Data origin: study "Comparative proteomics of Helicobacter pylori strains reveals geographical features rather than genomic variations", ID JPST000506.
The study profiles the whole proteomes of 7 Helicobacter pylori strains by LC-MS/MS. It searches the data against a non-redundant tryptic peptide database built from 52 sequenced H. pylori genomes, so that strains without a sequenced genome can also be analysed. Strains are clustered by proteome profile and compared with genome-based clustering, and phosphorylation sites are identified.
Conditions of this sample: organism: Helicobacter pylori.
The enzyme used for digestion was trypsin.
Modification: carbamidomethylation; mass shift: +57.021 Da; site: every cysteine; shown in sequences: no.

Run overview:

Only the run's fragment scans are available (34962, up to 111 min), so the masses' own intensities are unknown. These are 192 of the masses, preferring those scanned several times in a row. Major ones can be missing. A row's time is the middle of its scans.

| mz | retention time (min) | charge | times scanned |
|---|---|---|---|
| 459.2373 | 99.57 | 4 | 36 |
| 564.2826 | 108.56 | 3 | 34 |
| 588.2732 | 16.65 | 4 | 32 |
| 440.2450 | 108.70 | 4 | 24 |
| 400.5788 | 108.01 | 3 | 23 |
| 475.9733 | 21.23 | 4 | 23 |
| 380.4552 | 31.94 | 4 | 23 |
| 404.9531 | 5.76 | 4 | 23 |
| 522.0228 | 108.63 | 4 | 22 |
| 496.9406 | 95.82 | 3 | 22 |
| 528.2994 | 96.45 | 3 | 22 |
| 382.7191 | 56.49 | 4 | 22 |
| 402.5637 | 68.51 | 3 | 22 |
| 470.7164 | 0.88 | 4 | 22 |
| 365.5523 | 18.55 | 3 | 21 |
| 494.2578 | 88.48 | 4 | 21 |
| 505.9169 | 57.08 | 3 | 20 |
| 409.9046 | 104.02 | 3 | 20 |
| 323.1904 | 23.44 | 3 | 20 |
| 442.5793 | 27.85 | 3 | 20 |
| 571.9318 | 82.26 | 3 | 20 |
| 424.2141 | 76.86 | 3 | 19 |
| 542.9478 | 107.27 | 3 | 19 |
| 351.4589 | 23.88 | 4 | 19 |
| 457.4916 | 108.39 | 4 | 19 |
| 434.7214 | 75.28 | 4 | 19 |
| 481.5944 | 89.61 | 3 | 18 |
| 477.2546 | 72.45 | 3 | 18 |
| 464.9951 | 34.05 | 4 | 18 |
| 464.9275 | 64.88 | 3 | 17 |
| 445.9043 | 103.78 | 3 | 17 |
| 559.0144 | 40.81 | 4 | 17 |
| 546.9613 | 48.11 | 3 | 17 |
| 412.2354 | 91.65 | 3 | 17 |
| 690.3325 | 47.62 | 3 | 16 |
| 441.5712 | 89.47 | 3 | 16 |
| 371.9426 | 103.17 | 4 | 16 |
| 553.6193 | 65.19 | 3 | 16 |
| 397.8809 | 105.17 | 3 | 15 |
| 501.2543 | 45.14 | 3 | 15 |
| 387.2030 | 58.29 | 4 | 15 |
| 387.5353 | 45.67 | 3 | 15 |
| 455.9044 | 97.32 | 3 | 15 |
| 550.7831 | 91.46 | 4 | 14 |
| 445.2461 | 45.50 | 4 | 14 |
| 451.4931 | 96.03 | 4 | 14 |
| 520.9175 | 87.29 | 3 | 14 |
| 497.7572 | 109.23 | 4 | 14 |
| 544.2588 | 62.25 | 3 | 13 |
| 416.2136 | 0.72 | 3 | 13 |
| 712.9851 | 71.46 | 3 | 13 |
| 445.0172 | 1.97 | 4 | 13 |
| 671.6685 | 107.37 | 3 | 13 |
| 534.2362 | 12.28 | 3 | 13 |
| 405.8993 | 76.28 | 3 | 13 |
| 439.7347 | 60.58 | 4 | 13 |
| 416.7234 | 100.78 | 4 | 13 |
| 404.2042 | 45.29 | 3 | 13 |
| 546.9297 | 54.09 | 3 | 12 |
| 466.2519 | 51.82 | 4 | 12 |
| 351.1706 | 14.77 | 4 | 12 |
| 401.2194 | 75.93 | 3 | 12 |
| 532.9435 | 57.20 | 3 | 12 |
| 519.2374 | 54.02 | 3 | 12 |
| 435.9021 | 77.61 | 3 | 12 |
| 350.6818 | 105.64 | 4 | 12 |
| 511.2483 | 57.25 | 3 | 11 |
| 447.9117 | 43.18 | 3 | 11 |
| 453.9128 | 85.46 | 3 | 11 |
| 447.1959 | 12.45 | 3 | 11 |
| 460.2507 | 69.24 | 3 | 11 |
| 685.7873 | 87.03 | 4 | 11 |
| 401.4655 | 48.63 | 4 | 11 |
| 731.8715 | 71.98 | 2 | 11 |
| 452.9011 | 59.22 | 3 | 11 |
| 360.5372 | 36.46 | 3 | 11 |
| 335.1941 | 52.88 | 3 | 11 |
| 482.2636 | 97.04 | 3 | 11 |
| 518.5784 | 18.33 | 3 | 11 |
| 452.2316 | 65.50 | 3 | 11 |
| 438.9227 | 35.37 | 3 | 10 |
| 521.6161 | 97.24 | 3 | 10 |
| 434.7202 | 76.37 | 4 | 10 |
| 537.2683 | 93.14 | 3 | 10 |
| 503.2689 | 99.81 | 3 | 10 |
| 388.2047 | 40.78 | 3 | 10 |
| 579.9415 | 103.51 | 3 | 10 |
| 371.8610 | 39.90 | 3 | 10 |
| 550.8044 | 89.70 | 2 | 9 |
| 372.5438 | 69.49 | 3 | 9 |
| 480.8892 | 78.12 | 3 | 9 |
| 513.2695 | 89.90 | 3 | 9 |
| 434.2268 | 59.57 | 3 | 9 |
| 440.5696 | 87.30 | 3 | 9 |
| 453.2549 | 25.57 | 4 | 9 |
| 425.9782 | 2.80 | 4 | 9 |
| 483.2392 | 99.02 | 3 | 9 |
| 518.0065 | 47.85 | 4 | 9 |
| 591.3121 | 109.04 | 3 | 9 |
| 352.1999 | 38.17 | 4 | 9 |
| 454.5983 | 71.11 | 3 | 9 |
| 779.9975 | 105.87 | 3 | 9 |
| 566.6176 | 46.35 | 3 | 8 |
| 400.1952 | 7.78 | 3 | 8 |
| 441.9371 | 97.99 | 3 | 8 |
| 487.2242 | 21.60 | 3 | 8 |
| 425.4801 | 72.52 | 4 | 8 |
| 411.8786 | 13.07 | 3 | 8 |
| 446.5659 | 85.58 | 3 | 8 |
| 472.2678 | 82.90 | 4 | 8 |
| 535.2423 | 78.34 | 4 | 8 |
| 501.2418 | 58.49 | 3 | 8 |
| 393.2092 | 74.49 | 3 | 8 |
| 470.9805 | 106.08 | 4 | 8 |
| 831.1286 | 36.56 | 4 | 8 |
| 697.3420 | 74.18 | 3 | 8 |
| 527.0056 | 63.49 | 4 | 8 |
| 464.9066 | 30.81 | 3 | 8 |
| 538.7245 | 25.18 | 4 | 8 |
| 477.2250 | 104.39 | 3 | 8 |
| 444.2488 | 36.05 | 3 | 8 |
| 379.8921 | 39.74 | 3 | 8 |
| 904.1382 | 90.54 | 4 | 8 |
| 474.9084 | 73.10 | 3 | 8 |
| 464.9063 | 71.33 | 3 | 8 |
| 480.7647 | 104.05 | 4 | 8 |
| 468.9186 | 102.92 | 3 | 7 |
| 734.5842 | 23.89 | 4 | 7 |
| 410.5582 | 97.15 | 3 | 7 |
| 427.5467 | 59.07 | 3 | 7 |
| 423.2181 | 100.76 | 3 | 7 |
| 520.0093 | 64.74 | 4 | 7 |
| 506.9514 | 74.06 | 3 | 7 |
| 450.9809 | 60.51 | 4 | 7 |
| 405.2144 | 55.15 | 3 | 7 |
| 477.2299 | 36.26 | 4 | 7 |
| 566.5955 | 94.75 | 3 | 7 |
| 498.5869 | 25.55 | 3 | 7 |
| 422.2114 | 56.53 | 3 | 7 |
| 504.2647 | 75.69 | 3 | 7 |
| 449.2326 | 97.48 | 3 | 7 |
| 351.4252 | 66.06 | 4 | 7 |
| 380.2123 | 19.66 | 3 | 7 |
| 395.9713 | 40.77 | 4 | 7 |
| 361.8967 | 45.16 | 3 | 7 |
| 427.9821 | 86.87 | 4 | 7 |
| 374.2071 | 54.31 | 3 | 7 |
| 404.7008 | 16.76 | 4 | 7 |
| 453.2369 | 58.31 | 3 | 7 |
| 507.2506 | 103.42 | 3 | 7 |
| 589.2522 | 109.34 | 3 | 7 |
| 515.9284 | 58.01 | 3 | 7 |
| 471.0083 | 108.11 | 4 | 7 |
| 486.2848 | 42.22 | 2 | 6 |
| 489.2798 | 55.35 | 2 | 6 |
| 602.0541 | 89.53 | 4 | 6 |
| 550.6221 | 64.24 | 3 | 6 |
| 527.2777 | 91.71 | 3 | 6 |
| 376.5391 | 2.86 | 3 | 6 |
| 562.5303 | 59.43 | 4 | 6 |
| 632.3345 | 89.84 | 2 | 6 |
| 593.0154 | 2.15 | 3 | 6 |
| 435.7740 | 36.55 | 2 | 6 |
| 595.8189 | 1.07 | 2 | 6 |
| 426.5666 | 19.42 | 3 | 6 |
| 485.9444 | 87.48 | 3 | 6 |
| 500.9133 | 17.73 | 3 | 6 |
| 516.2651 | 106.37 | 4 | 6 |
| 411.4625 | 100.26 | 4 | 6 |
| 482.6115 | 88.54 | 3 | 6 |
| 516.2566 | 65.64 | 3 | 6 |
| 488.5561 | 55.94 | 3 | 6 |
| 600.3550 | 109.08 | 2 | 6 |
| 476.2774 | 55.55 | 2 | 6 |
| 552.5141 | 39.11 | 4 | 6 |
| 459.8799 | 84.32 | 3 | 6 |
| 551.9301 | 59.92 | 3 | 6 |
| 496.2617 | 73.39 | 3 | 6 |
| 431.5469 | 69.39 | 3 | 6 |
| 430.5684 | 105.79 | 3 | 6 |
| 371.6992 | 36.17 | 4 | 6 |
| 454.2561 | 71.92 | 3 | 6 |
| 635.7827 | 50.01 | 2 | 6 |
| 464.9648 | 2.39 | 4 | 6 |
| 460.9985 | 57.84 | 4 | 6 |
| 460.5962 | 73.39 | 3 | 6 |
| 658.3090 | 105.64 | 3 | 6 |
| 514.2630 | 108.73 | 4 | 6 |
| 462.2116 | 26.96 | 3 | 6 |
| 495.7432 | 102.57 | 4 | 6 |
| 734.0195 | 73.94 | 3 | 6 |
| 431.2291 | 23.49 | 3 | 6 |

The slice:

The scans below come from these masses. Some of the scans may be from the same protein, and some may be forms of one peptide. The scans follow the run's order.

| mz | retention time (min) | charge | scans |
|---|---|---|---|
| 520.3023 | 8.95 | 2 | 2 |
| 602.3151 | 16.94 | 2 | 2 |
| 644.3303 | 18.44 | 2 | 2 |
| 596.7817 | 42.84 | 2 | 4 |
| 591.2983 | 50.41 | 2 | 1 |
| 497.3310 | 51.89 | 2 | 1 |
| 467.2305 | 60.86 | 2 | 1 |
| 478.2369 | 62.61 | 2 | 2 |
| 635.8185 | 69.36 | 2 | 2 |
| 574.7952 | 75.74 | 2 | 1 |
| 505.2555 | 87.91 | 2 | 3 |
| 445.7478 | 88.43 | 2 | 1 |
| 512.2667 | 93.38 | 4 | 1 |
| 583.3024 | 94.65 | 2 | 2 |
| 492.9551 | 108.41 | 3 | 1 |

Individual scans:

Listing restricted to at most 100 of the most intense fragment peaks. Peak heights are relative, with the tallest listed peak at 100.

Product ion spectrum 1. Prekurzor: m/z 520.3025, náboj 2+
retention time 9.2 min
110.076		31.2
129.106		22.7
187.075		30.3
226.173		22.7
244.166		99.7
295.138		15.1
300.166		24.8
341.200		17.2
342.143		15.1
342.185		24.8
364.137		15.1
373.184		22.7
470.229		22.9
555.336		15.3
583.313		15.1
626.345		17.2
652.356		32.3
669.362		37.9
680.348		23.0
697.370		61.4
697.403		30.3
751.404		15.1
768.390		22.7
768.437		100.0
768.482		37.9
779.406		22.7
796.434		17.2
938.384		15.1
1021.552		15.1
Match: RSEPLNVPK, probability 99%
Identified fragments:
m/z 768.44: a7
m/z 244.17: y2
m/z 697.37: b6
m/z 680.35: b6-NH3
m/z 470.23: b4
m/z 373.18: b3
m/z 779.41: b7-NH3
m/z 796.43: b7
m/z 583.31: b5

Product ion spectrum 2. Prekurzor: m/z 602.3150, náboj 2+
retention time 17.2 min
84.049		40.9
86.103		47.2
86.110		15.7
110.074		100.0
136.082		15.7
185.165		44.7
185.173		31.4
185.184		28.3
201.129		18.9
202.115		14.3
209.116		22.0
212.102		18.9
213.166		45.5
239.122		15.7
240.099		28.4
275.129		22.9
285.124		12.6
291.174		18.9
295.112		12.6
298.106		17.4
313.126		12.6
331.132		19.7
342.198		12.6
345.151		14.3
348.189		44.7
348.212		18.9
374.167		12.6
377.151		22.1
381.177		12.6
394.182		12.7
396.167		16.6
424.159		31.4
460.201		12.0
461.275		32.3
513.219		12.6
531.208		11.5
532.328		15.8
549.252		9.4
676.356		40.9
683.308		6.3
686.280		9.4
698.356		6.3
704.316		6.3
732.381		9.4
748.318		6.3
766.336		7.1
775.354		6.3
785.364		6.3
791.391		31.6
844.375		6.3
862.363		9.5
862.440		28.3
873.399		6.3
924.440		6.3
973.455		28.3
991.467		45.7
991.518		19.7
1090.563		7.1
Match: IVEADSGAIGGSK, probability 99%
Identified fragments:
m/z 991.47: y11
m/z 185.17: a2
m/z 348.19: y4
m/z 676.36: y8
m/z 461.28: y5
m/z 791.39: y9
m/z 862.44: y10
m/z 973.46: y11-H2O
m/z 342.20: b3

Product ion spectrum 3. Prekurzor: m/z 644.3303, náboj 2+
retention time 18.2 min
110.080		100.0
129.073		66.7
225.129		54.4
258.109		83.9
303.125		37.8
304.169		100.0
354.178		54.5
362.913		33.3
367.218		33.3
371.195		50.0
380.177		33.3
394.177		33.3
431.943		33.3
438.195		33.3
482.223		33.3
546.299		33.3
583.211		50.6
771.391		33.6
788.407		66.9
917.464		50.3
Match: QEIENKIEER, probability 90%
Identified fragments:
m/z 258.11: b2
m/z 917.46: y7
m/z 371.20: b3
m/z 771.39: y6-NH3
m/z 482.22: b4-H2O
m/z 546.30: y4

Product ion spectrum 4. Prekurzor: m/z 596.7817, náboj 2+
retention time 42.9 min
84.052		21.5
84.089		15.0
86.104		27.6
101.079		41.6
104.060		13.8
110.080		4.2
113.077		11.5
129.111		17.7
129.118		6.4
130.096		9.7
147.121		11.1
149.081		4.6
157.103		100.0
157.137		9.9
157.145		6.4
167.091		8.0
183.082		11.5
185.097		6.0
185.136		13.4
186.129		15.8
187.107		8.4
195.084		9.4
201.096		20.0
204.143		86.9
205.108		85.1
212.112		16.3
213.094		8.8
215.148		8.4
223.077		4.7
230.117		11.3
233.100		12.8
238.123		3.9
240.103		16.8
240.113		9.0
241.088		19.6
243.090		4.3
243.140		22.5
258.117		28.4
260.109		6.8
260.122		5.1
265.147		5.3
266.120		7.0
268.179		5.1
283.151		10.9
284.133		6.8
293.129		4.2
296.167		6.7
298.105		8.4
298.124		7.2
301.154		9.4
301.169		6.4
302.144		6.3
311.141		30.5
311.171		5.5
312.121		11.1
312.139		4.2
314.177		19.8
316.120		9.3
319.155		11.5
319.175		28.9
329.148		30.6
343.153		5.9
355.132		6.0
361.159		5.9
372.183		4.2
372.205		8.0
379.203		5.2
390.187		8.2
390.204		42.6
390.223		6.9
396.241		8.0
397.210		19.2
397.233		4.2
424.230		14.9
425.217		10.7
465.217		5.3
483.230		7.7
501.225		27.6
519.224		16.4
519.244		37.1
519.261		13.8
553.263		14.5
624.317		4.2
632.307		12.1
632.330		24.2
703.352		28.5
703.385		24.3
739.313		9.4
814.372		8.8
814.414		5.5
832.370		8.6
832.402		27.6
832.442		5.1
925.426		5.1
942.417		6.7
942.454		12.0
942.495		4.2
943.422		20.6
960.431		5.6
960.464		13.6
Match: TMQEAIEADGK, probability 99%
Identified fragments:
m/z 390.20: y4
m/z 519.24: y5
m/z 703.35: y7
m/z 501.23: y5-H2O
m/z 832.40: y8
m/z 632.33: y6
m/z 943.42: y9-NH3
m/z 960.46: y9
m/z 233.10: b2
m/z 942.45: y9-H2O
m/z 301.15: y3-H2O
m/z 187.11: y2-NH3
m/z 361.16: b3
m/z 814.41: y8-H2O
m/z 260.12: y5^2
m/z 372.18: y4-H2O

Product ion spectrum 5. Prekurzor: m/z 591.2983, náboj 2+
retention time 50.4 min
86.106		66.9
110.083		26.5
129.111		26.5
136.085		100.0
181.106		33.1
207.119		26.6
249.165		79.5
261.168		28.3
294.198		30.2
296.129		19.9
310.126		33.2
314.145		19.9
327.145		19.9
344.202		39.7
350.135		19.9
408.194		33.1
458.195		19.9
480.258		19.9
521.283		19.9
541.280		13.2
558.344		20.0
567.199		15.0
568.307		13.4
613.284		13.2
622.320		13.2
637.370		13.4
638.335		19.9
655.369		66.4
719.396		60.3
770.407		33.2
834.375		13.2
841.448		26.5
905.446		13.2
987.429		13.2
Match: IYADPTLM[+15.9949]NK, probability 90%
Identified fragments:
m/z 770.41: y7-CH4SO
m/z 408.19: y3
m/z 521.28: y4
m/z 622.32: y5
m/z 905.45: y8

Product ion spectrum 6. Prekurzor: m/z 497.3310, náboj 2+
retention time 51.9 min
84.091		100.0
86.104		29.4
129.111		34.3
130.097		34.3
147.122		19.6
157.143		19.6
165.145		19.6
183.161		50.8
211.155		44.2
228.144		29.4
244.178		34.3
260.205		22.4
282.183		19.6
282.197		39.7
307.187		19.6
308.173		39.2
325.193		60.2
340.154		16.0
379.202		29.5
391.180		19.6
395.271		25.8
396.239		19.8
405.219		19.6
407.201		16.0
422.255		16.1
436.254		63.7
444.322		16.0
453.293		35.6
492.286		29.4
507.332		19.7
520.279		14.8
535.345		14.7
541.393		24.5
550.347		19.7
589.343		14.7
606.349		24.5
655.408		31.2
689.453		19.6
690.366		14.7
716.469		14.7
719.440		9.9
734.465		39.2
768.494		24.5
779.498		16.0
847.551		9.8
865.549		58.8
Match: KPLNPIAIK, probability 99%
Identified fragments:
m/z 436.25: b4-NH3
m/z 865.55: y8
m/z 734.47: b7
m/z 655.41: y6
m/z 768.49: y7
m/z 444.32: y4
m/z 847.55: b8

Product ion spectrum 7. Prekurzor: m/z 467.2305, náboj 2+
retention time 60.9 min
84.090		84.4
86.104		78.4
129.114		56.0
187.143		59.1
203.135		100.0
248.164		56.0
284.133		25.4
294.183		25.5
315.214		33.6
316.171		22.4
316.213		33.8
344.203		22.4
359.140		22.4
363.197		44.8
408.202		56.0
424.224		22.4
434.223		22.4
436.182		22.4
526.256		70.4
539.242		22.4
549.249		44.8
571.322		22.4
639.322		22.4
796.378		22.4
Match: M[+15.9949]FIYDTK, probability 90%
Identified fragments:
m/z 526.26: y4
m/z 248.16: y2
m/z 408.20: b3
m/z 424.22: internal FIY
m/z 639.32: y5

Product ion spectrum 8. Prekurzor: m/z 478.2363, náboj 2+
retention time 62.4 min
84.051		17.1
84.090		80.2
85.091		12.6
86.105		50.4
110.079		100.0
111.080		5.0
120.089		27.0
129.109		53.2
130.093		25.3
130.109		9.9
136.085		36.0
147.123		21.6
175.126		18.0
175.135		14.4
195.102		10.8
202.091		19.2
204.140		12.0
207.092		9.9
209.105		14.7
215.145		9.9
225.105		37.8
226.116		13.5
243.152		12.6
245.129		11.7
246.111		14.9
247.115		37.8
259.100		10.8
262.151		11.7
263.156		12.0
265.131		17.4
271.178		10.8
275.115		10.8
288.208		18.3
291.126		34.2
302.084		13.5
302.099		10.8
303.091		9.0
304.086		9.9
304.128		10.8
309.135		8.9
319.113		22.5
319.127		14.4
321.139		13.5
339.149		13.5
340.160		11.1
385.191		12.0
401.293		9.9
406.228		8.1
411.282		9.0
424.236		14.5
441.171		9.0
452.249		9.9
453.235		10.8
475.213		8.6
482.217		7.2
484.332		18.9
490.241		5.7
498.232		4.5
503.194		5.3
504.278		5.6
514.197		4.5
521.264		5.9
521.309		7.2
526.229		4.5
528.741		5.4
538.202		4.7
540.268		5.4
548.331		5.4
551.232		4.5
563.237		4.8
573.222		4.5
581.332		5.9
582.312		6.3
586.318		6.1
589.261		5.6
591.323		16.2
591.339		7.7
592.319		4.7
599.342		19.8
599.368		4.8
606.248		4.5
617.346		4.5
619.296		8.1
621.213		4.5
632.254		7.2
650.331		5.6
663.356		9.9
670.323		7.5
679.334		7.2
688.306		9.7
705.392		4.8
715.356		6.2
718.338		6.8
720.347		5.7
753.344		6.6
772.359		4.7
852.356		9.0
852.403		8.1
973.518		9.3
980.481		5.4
Match: EYDM[+15.9949]IIR, probability 90%
Identified fragments:
m/z 288.21: y2
m/z 271.18: y2-NH3
m/z 401.29: y3
m/z 663.36: y5
m/z 548.33: y4

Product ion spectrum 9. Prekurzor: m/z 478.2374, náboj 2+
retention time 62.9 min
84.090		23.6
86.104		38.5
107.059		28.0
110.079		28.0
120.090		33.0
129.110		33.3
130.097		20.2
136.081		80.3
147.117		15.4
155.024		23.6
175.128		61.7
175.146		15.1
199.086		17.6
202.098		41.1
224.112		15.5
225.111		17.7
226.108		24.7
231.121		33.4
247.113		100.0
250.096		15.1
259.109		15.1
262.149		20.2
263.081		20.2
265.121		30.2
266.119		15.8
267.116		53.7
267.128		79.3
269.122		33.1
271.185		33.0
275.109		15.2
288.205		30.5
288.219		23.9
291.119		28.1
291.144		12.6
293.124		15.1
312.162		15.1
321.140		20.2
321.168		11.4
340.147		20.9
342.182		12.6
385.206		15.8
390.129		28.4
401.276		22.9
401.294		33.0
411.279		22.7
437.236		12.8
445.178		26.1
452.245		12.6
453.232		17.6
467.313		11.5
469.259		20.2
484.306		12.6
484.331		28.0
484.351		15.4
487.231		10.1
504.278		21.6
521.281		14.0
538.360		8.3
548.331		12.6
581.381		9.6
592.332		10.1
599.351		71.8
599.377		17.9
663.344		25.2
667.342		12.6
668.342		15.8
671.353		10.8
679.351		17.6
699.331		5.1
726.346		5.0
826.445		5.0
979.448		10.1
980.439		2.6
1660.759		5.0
Same precursor as scan 8 and at about the same time. Recurring here: scan 8's y2, y3, y4 and y5.
Match: EYDM[+15.9949]IIR, probability 90%
Identified fragments:
m/z 599.35: y5-CH4SO
m/z 401.29: y3
m/z 288.21: y2
m/z 265.12: a2
m/z 390.13: b3-H2O
m/z 663.34: y5
m/z 548.33: y4

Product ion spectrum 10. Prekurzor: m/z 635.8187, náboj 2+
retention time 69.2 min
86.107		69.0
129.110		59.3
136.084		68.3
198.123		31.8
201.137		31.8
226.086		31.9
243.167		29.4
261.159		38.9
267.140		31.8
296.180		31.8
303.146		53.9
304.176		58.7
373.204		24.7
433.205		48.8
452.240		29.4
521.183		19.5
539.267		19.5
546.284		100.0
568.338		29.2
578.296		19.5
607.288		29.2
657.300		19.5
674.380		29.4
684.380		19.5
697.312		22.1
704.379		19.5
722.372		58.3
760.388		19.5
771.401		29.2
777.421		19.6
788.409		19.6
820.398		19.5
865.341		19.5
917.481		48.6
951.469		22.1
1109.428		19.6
Match: [-17.0265]-QEIENKIEER, probability 90%
Identified fragments:
m/z 546.28: y4
m/z 433.21: y3
m/z 917.48: y7
m/z 674.38: y5
m/z 771.40: y6-NH3

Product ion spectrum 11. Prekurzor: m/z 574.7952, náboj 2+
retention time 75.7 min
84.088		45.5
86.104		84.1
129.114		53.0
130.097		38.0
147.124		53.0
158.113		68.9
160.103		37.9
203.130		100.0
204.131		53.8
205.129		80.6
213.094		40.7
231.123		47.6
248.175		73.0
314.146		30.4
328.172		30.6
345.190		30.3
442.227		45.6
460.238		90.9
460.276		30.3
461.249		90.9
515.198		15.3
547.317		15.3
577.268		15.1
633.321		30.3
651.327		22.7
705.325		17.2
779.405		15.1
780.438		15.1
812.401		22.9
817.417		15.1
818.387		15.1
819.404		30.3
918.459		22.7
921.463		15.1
Match: unidentified

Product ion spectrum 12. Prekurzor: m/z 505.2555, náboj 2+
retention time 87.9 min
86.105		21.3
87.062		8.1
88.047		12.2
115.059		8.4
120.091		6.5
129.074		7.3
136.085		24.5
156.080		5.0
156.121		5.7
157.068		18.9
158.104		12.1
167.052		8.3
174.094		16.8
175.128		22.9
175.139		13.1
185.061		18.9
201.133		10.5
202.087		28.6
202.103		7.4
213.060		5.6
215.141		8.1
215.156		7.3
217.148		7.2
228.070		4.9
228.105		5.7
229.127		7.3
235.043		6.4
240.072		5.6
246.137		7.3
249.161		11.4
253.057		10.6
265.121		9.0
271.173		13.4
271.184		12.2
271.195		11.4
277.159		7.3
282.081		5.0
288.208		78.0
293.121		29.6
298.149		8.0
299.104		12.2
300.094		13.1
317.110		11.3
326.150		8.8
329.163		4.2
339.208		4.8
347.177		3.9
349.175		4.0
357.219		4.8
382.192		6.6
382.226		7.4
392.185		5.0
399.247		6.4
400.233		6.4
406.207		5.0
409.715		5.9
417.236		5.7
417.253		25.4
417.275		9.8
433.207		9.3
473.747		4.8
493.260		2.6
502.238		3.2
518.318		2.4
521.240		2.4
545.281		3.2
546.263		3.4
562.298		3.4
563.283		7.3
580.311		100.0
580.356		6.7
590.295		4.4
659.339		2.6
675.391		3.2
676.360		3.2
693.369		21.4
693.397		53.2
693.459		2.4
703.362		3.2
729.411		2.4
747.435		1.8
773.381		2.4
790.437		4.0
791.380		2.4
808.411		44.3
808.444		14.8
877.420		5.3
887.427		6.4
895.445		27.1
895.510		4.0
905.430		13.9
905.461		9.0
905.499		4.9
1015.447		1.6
Match: NSDLYELR, probability 50%; else NSDLYEIR, probability 50%
Leucine and isoleucine cannot be told apart here.
Identified fragments under the best match:
m/z 580.31: y4
m/z 288.21: y2
m/z 693.40: y5
m/z 808.41: y6
m/z 895.45: y7
m/z 417.25: y3
m/z 271.17: y2-NH3
m/z 299.10: b3-H2O
m/z 317.11: b3
m/z 563.28: y4-NH3
m/z 392.19: internal DLY
m/z 562.30: y4-H2O
m/z 676.36: y5-NH3
m/z 675.39: y5-H2O
m/z 791.38: y6-NH3

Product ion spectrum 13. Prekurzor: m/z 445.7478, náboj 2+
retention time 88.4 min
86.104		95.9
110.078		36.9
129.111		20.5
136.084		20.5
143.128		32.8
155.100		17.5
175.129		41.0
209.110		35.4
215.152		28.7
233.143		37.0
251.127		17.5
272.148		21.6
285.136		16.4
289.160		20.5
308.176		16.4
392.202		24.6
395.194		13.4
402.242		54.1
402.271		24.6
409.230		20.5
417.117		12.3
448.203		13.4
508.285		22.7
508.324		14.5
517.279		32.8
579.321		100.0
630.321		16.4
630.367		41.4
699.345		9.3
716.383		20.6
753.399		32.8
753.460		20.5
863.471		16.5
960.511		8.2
Match: M[+15.9949]LLDINR, probability 98%
Identified fragments:
m/z 402.24: y3
m/z 630.37: y5
m/z 517.28: y4
m/z 289.16: y2
m/z 699.35: b6-NH3

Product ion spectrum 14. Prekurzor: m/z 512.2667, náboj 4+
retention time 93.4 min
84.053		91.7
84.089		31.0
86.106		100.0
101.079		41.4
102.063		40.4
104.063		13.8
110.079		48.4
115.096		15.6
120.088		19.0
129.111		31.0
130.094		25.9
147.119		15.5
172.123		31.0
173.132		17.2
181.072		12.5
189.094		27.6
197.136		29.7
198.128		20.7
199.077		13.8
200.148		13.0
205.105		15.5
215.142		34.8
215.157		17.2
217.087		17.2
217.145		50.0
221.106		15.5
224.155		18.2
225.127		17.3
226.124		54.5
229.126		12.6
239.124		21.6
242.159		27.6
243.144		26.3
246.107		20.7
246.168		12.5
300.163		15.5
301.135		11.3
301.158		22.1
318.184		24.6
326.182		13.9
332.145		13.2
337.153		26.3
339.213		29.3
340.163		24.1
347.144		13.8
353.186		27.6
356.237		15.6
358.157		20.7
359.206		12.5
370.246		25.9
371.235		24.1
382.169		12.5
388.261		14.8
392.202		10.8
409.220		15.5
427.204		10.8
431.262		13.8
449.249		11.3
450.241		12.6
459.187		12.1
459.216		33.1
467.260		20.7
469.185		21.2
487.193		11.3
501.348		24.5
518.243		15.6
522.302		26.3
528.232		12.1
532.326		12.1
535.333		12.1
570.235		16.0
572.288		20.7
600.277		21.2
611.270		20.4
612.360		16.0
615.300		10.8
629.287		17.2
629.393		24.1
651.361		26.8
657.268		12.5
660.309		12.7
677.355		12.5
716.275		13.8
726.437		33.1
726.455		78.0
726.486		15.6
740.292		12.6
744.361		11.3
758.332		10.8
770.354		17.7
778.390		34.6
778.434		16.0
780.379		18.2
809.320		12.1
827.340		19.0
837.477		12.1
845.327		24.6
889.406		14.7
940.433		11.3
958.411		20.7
Match: IEGYHTSTSESQPQLQLK, probability 90%
Identified fragments:
m/z 726.46: y6
m/z 215.14: a2
m/z 370.25: y3-H2O
m/z 501.35: y4
m/z 371.24: y3-NH3
m/z 629.39: y5
m/z 600.28: b5
m/z 572.29: a5
m/z 958.41: b9-H2O
m/z 770.35: b7-H2O
m/z 225.13: b2-H2O
m/z 612.36: y5-NH3
m/z 388.26: y3
m/z 889.41: b8
m/z 837.48: y7-NH3

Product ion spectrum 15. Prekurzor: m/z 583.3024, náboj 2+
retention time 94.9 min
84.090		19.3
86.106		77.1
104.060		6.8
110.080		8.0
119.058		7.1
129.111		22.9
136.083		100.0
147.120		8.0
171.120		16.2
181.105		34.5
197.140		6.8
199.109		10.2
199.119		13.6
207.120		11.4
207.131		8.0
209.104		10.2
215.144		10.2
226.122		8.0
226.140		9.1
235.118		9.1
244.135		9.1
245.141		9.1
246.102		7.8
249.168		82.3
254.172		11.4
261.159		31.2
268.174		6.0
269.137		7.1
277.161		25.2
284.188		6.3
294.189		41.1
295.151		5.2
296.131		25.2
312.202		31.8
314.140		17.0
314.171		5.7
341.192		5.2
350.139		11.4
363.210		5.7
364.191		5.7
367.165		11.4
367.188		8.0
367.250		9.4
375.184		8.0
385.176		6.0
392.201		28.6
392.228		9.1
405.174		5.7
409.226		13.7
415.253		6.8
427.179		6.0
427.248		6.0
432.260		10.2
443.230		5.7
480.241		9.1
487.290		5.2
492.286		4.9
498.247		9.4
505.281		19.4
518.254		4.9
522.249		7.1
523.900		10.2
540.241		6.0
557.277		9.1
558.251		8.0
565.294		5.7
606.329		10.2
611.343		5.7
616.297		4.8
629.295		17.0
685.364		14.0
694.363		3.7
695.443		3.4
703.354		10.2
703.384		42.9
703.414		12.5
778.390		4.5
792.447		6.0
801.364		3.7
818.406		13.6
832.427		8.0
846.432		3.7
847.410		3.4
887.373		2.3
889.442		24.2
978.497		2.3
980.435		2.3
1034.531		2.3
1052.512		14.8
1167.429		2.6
Against scan 5, this peptide measures about 15.99 Da lighter. Shifted by that mass: that scan's y3 to 392.20, y4 to 505.28, y5 to 606.33, y8 to 889.44.
Match: IYADPTLMNK, probability 99%
Identified fragments:
m/z 703.38: y6
m/z 261.16: y2
m/z 392.20: y3
m/z 889.44: y8
m/z 505.28: y4
m/z 1052.51: y9
m/z 685.36: y6-H2O
m/z 818.41: y7
m/z 606.33: y5
m/z 295.15: y5-NH3^2
m/z 518.25: y9-NH3^2

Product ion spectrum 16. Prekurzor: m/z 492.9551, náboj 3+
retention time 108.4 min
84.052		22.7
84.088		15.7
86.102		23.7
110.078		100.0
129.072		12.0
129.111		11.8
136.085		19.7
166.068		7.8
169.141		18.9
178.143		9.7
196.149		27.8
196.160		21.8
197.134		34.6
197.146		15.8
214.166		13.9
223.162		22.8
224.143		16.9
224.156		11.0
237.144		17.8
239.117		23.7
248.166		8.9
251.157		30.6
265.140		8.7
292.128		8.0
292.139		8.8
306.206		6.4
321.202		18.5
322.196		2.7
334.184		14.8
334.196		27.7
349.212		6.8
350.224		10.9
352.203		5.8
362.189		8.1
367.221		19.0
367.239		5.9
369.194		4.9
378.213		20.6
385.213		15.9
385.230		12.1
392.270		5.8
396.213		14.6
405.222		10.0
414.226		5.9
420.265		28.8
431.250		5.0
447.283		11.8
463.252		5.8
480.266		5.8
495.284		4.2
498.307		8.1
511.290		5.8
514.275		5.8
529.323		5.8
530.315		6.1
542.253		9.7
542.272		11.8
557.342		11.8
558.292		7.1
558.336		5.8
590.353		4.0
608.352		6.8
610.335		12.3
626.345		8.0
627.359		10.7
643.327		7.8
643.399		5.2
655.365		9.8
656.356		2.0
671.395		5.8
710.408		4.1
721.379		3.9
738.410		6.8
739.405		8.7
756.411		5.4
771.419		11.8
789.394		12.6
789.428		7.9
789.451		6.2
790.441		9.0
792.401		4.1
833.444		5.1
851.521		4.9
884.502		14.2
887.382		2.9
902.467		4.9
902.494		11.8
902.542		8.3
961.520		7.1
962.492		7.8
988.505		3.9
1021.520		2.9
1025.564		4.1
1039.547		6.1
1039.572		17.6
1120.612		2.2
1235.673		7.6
Match: QLPVHLYQIHTK, probability 95%
Identified fragments:
m/z 420.27: b4-H2O
m/z 1039.57: y8
m/z 224.14: b2-H2O
m/z 385.21: y3
m/z 884.50: y7-H2O
m/z 771.42: y6-H2O
m/z 902.49: y7
m/z 498.31: y4
m/z 789.43: y6
m/z 962.49: b8-NH3
m/z 1235.67: y10
m/z 558.29: b5-NH3
m/z 961.52: b8-H2O
m/z 608.35: y5-H2O
m/z 511.29: y8-H2O^2
m/z 671.40: b6-NH3
m/z 1120.61: y9-H2O

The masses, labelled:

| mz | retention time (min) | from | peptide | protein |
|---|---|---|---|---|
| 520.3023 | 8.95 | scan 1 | RSEPLNVPK | a variant or close relative of proS |
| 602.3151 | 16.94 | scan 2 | IVEADSGAIGGSK | proS |
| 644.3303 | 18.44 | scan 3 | QEIENKIEER | cysS |
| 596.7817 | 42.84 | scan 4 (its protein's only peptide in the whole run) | TMQEAIEADGK | frdC (rests on one peptide) |
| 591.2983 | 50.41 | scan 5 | IYADPTLM[+15.9949]NK | Acriflavin resistance protein (A0AAE5U7J2) |
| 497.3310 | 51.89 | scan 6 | KPLNPIAIK | ccoG |
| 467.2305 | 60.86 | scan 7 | M[+15.9949]FIYDTK | cysS |
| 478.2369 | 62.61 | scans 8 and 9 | EYDM[+15.9949]IIR | Acriflavin resistance protein (A0AAE5U7J2) |
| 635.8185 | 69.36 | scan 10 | [-17.0265]-QEIENKIEER | cysS |
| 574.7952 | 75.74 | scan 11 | unassigned | - |
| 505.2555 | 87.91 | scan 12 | NSDLYELR (I or L uncertain) | ccoG |
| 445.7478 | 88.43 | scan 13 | M[+15.9949]LLDINR | ccoG |
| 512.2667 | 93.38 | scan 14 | IEGYHTSTSESQPQLQLK | Acriflavin resistance protein (A0AAE5U7J2) |
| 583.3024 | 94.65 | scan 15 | IYADPTLMNK | Acriflavin resistance protein (A0AAE5U7J2) |
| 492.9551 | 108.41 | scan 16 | QLPVHLYQIHTK | proS |

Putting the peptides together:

- Scans 1, 2 and 16: 3 peptides of Proline--tRNA ligase (proS, P56124) or of its close relatives.
- Scans 3, 7 and 10: 2 peptides of Cysteine--tRNA ligase (cysS, P41259). These scans cover residues 1-7 and 417-426 of its 465 residues.
- Scans 5, 8, 9, 14 and 15: 3 peptides of Acriflavin resistance protein (BB406_04130, A0AAE5U7J2). These scans cover residues 183-192, 691-708 and 747-753 of its 1026 residues.
- Scans 6, 12 and 13: 3 peptides of Cytochrome c oxidase accessory protein CcoG (ccoG, A0AAW9KPD9). These scans cover residues 341-355 and 392-400 of its 458 residues.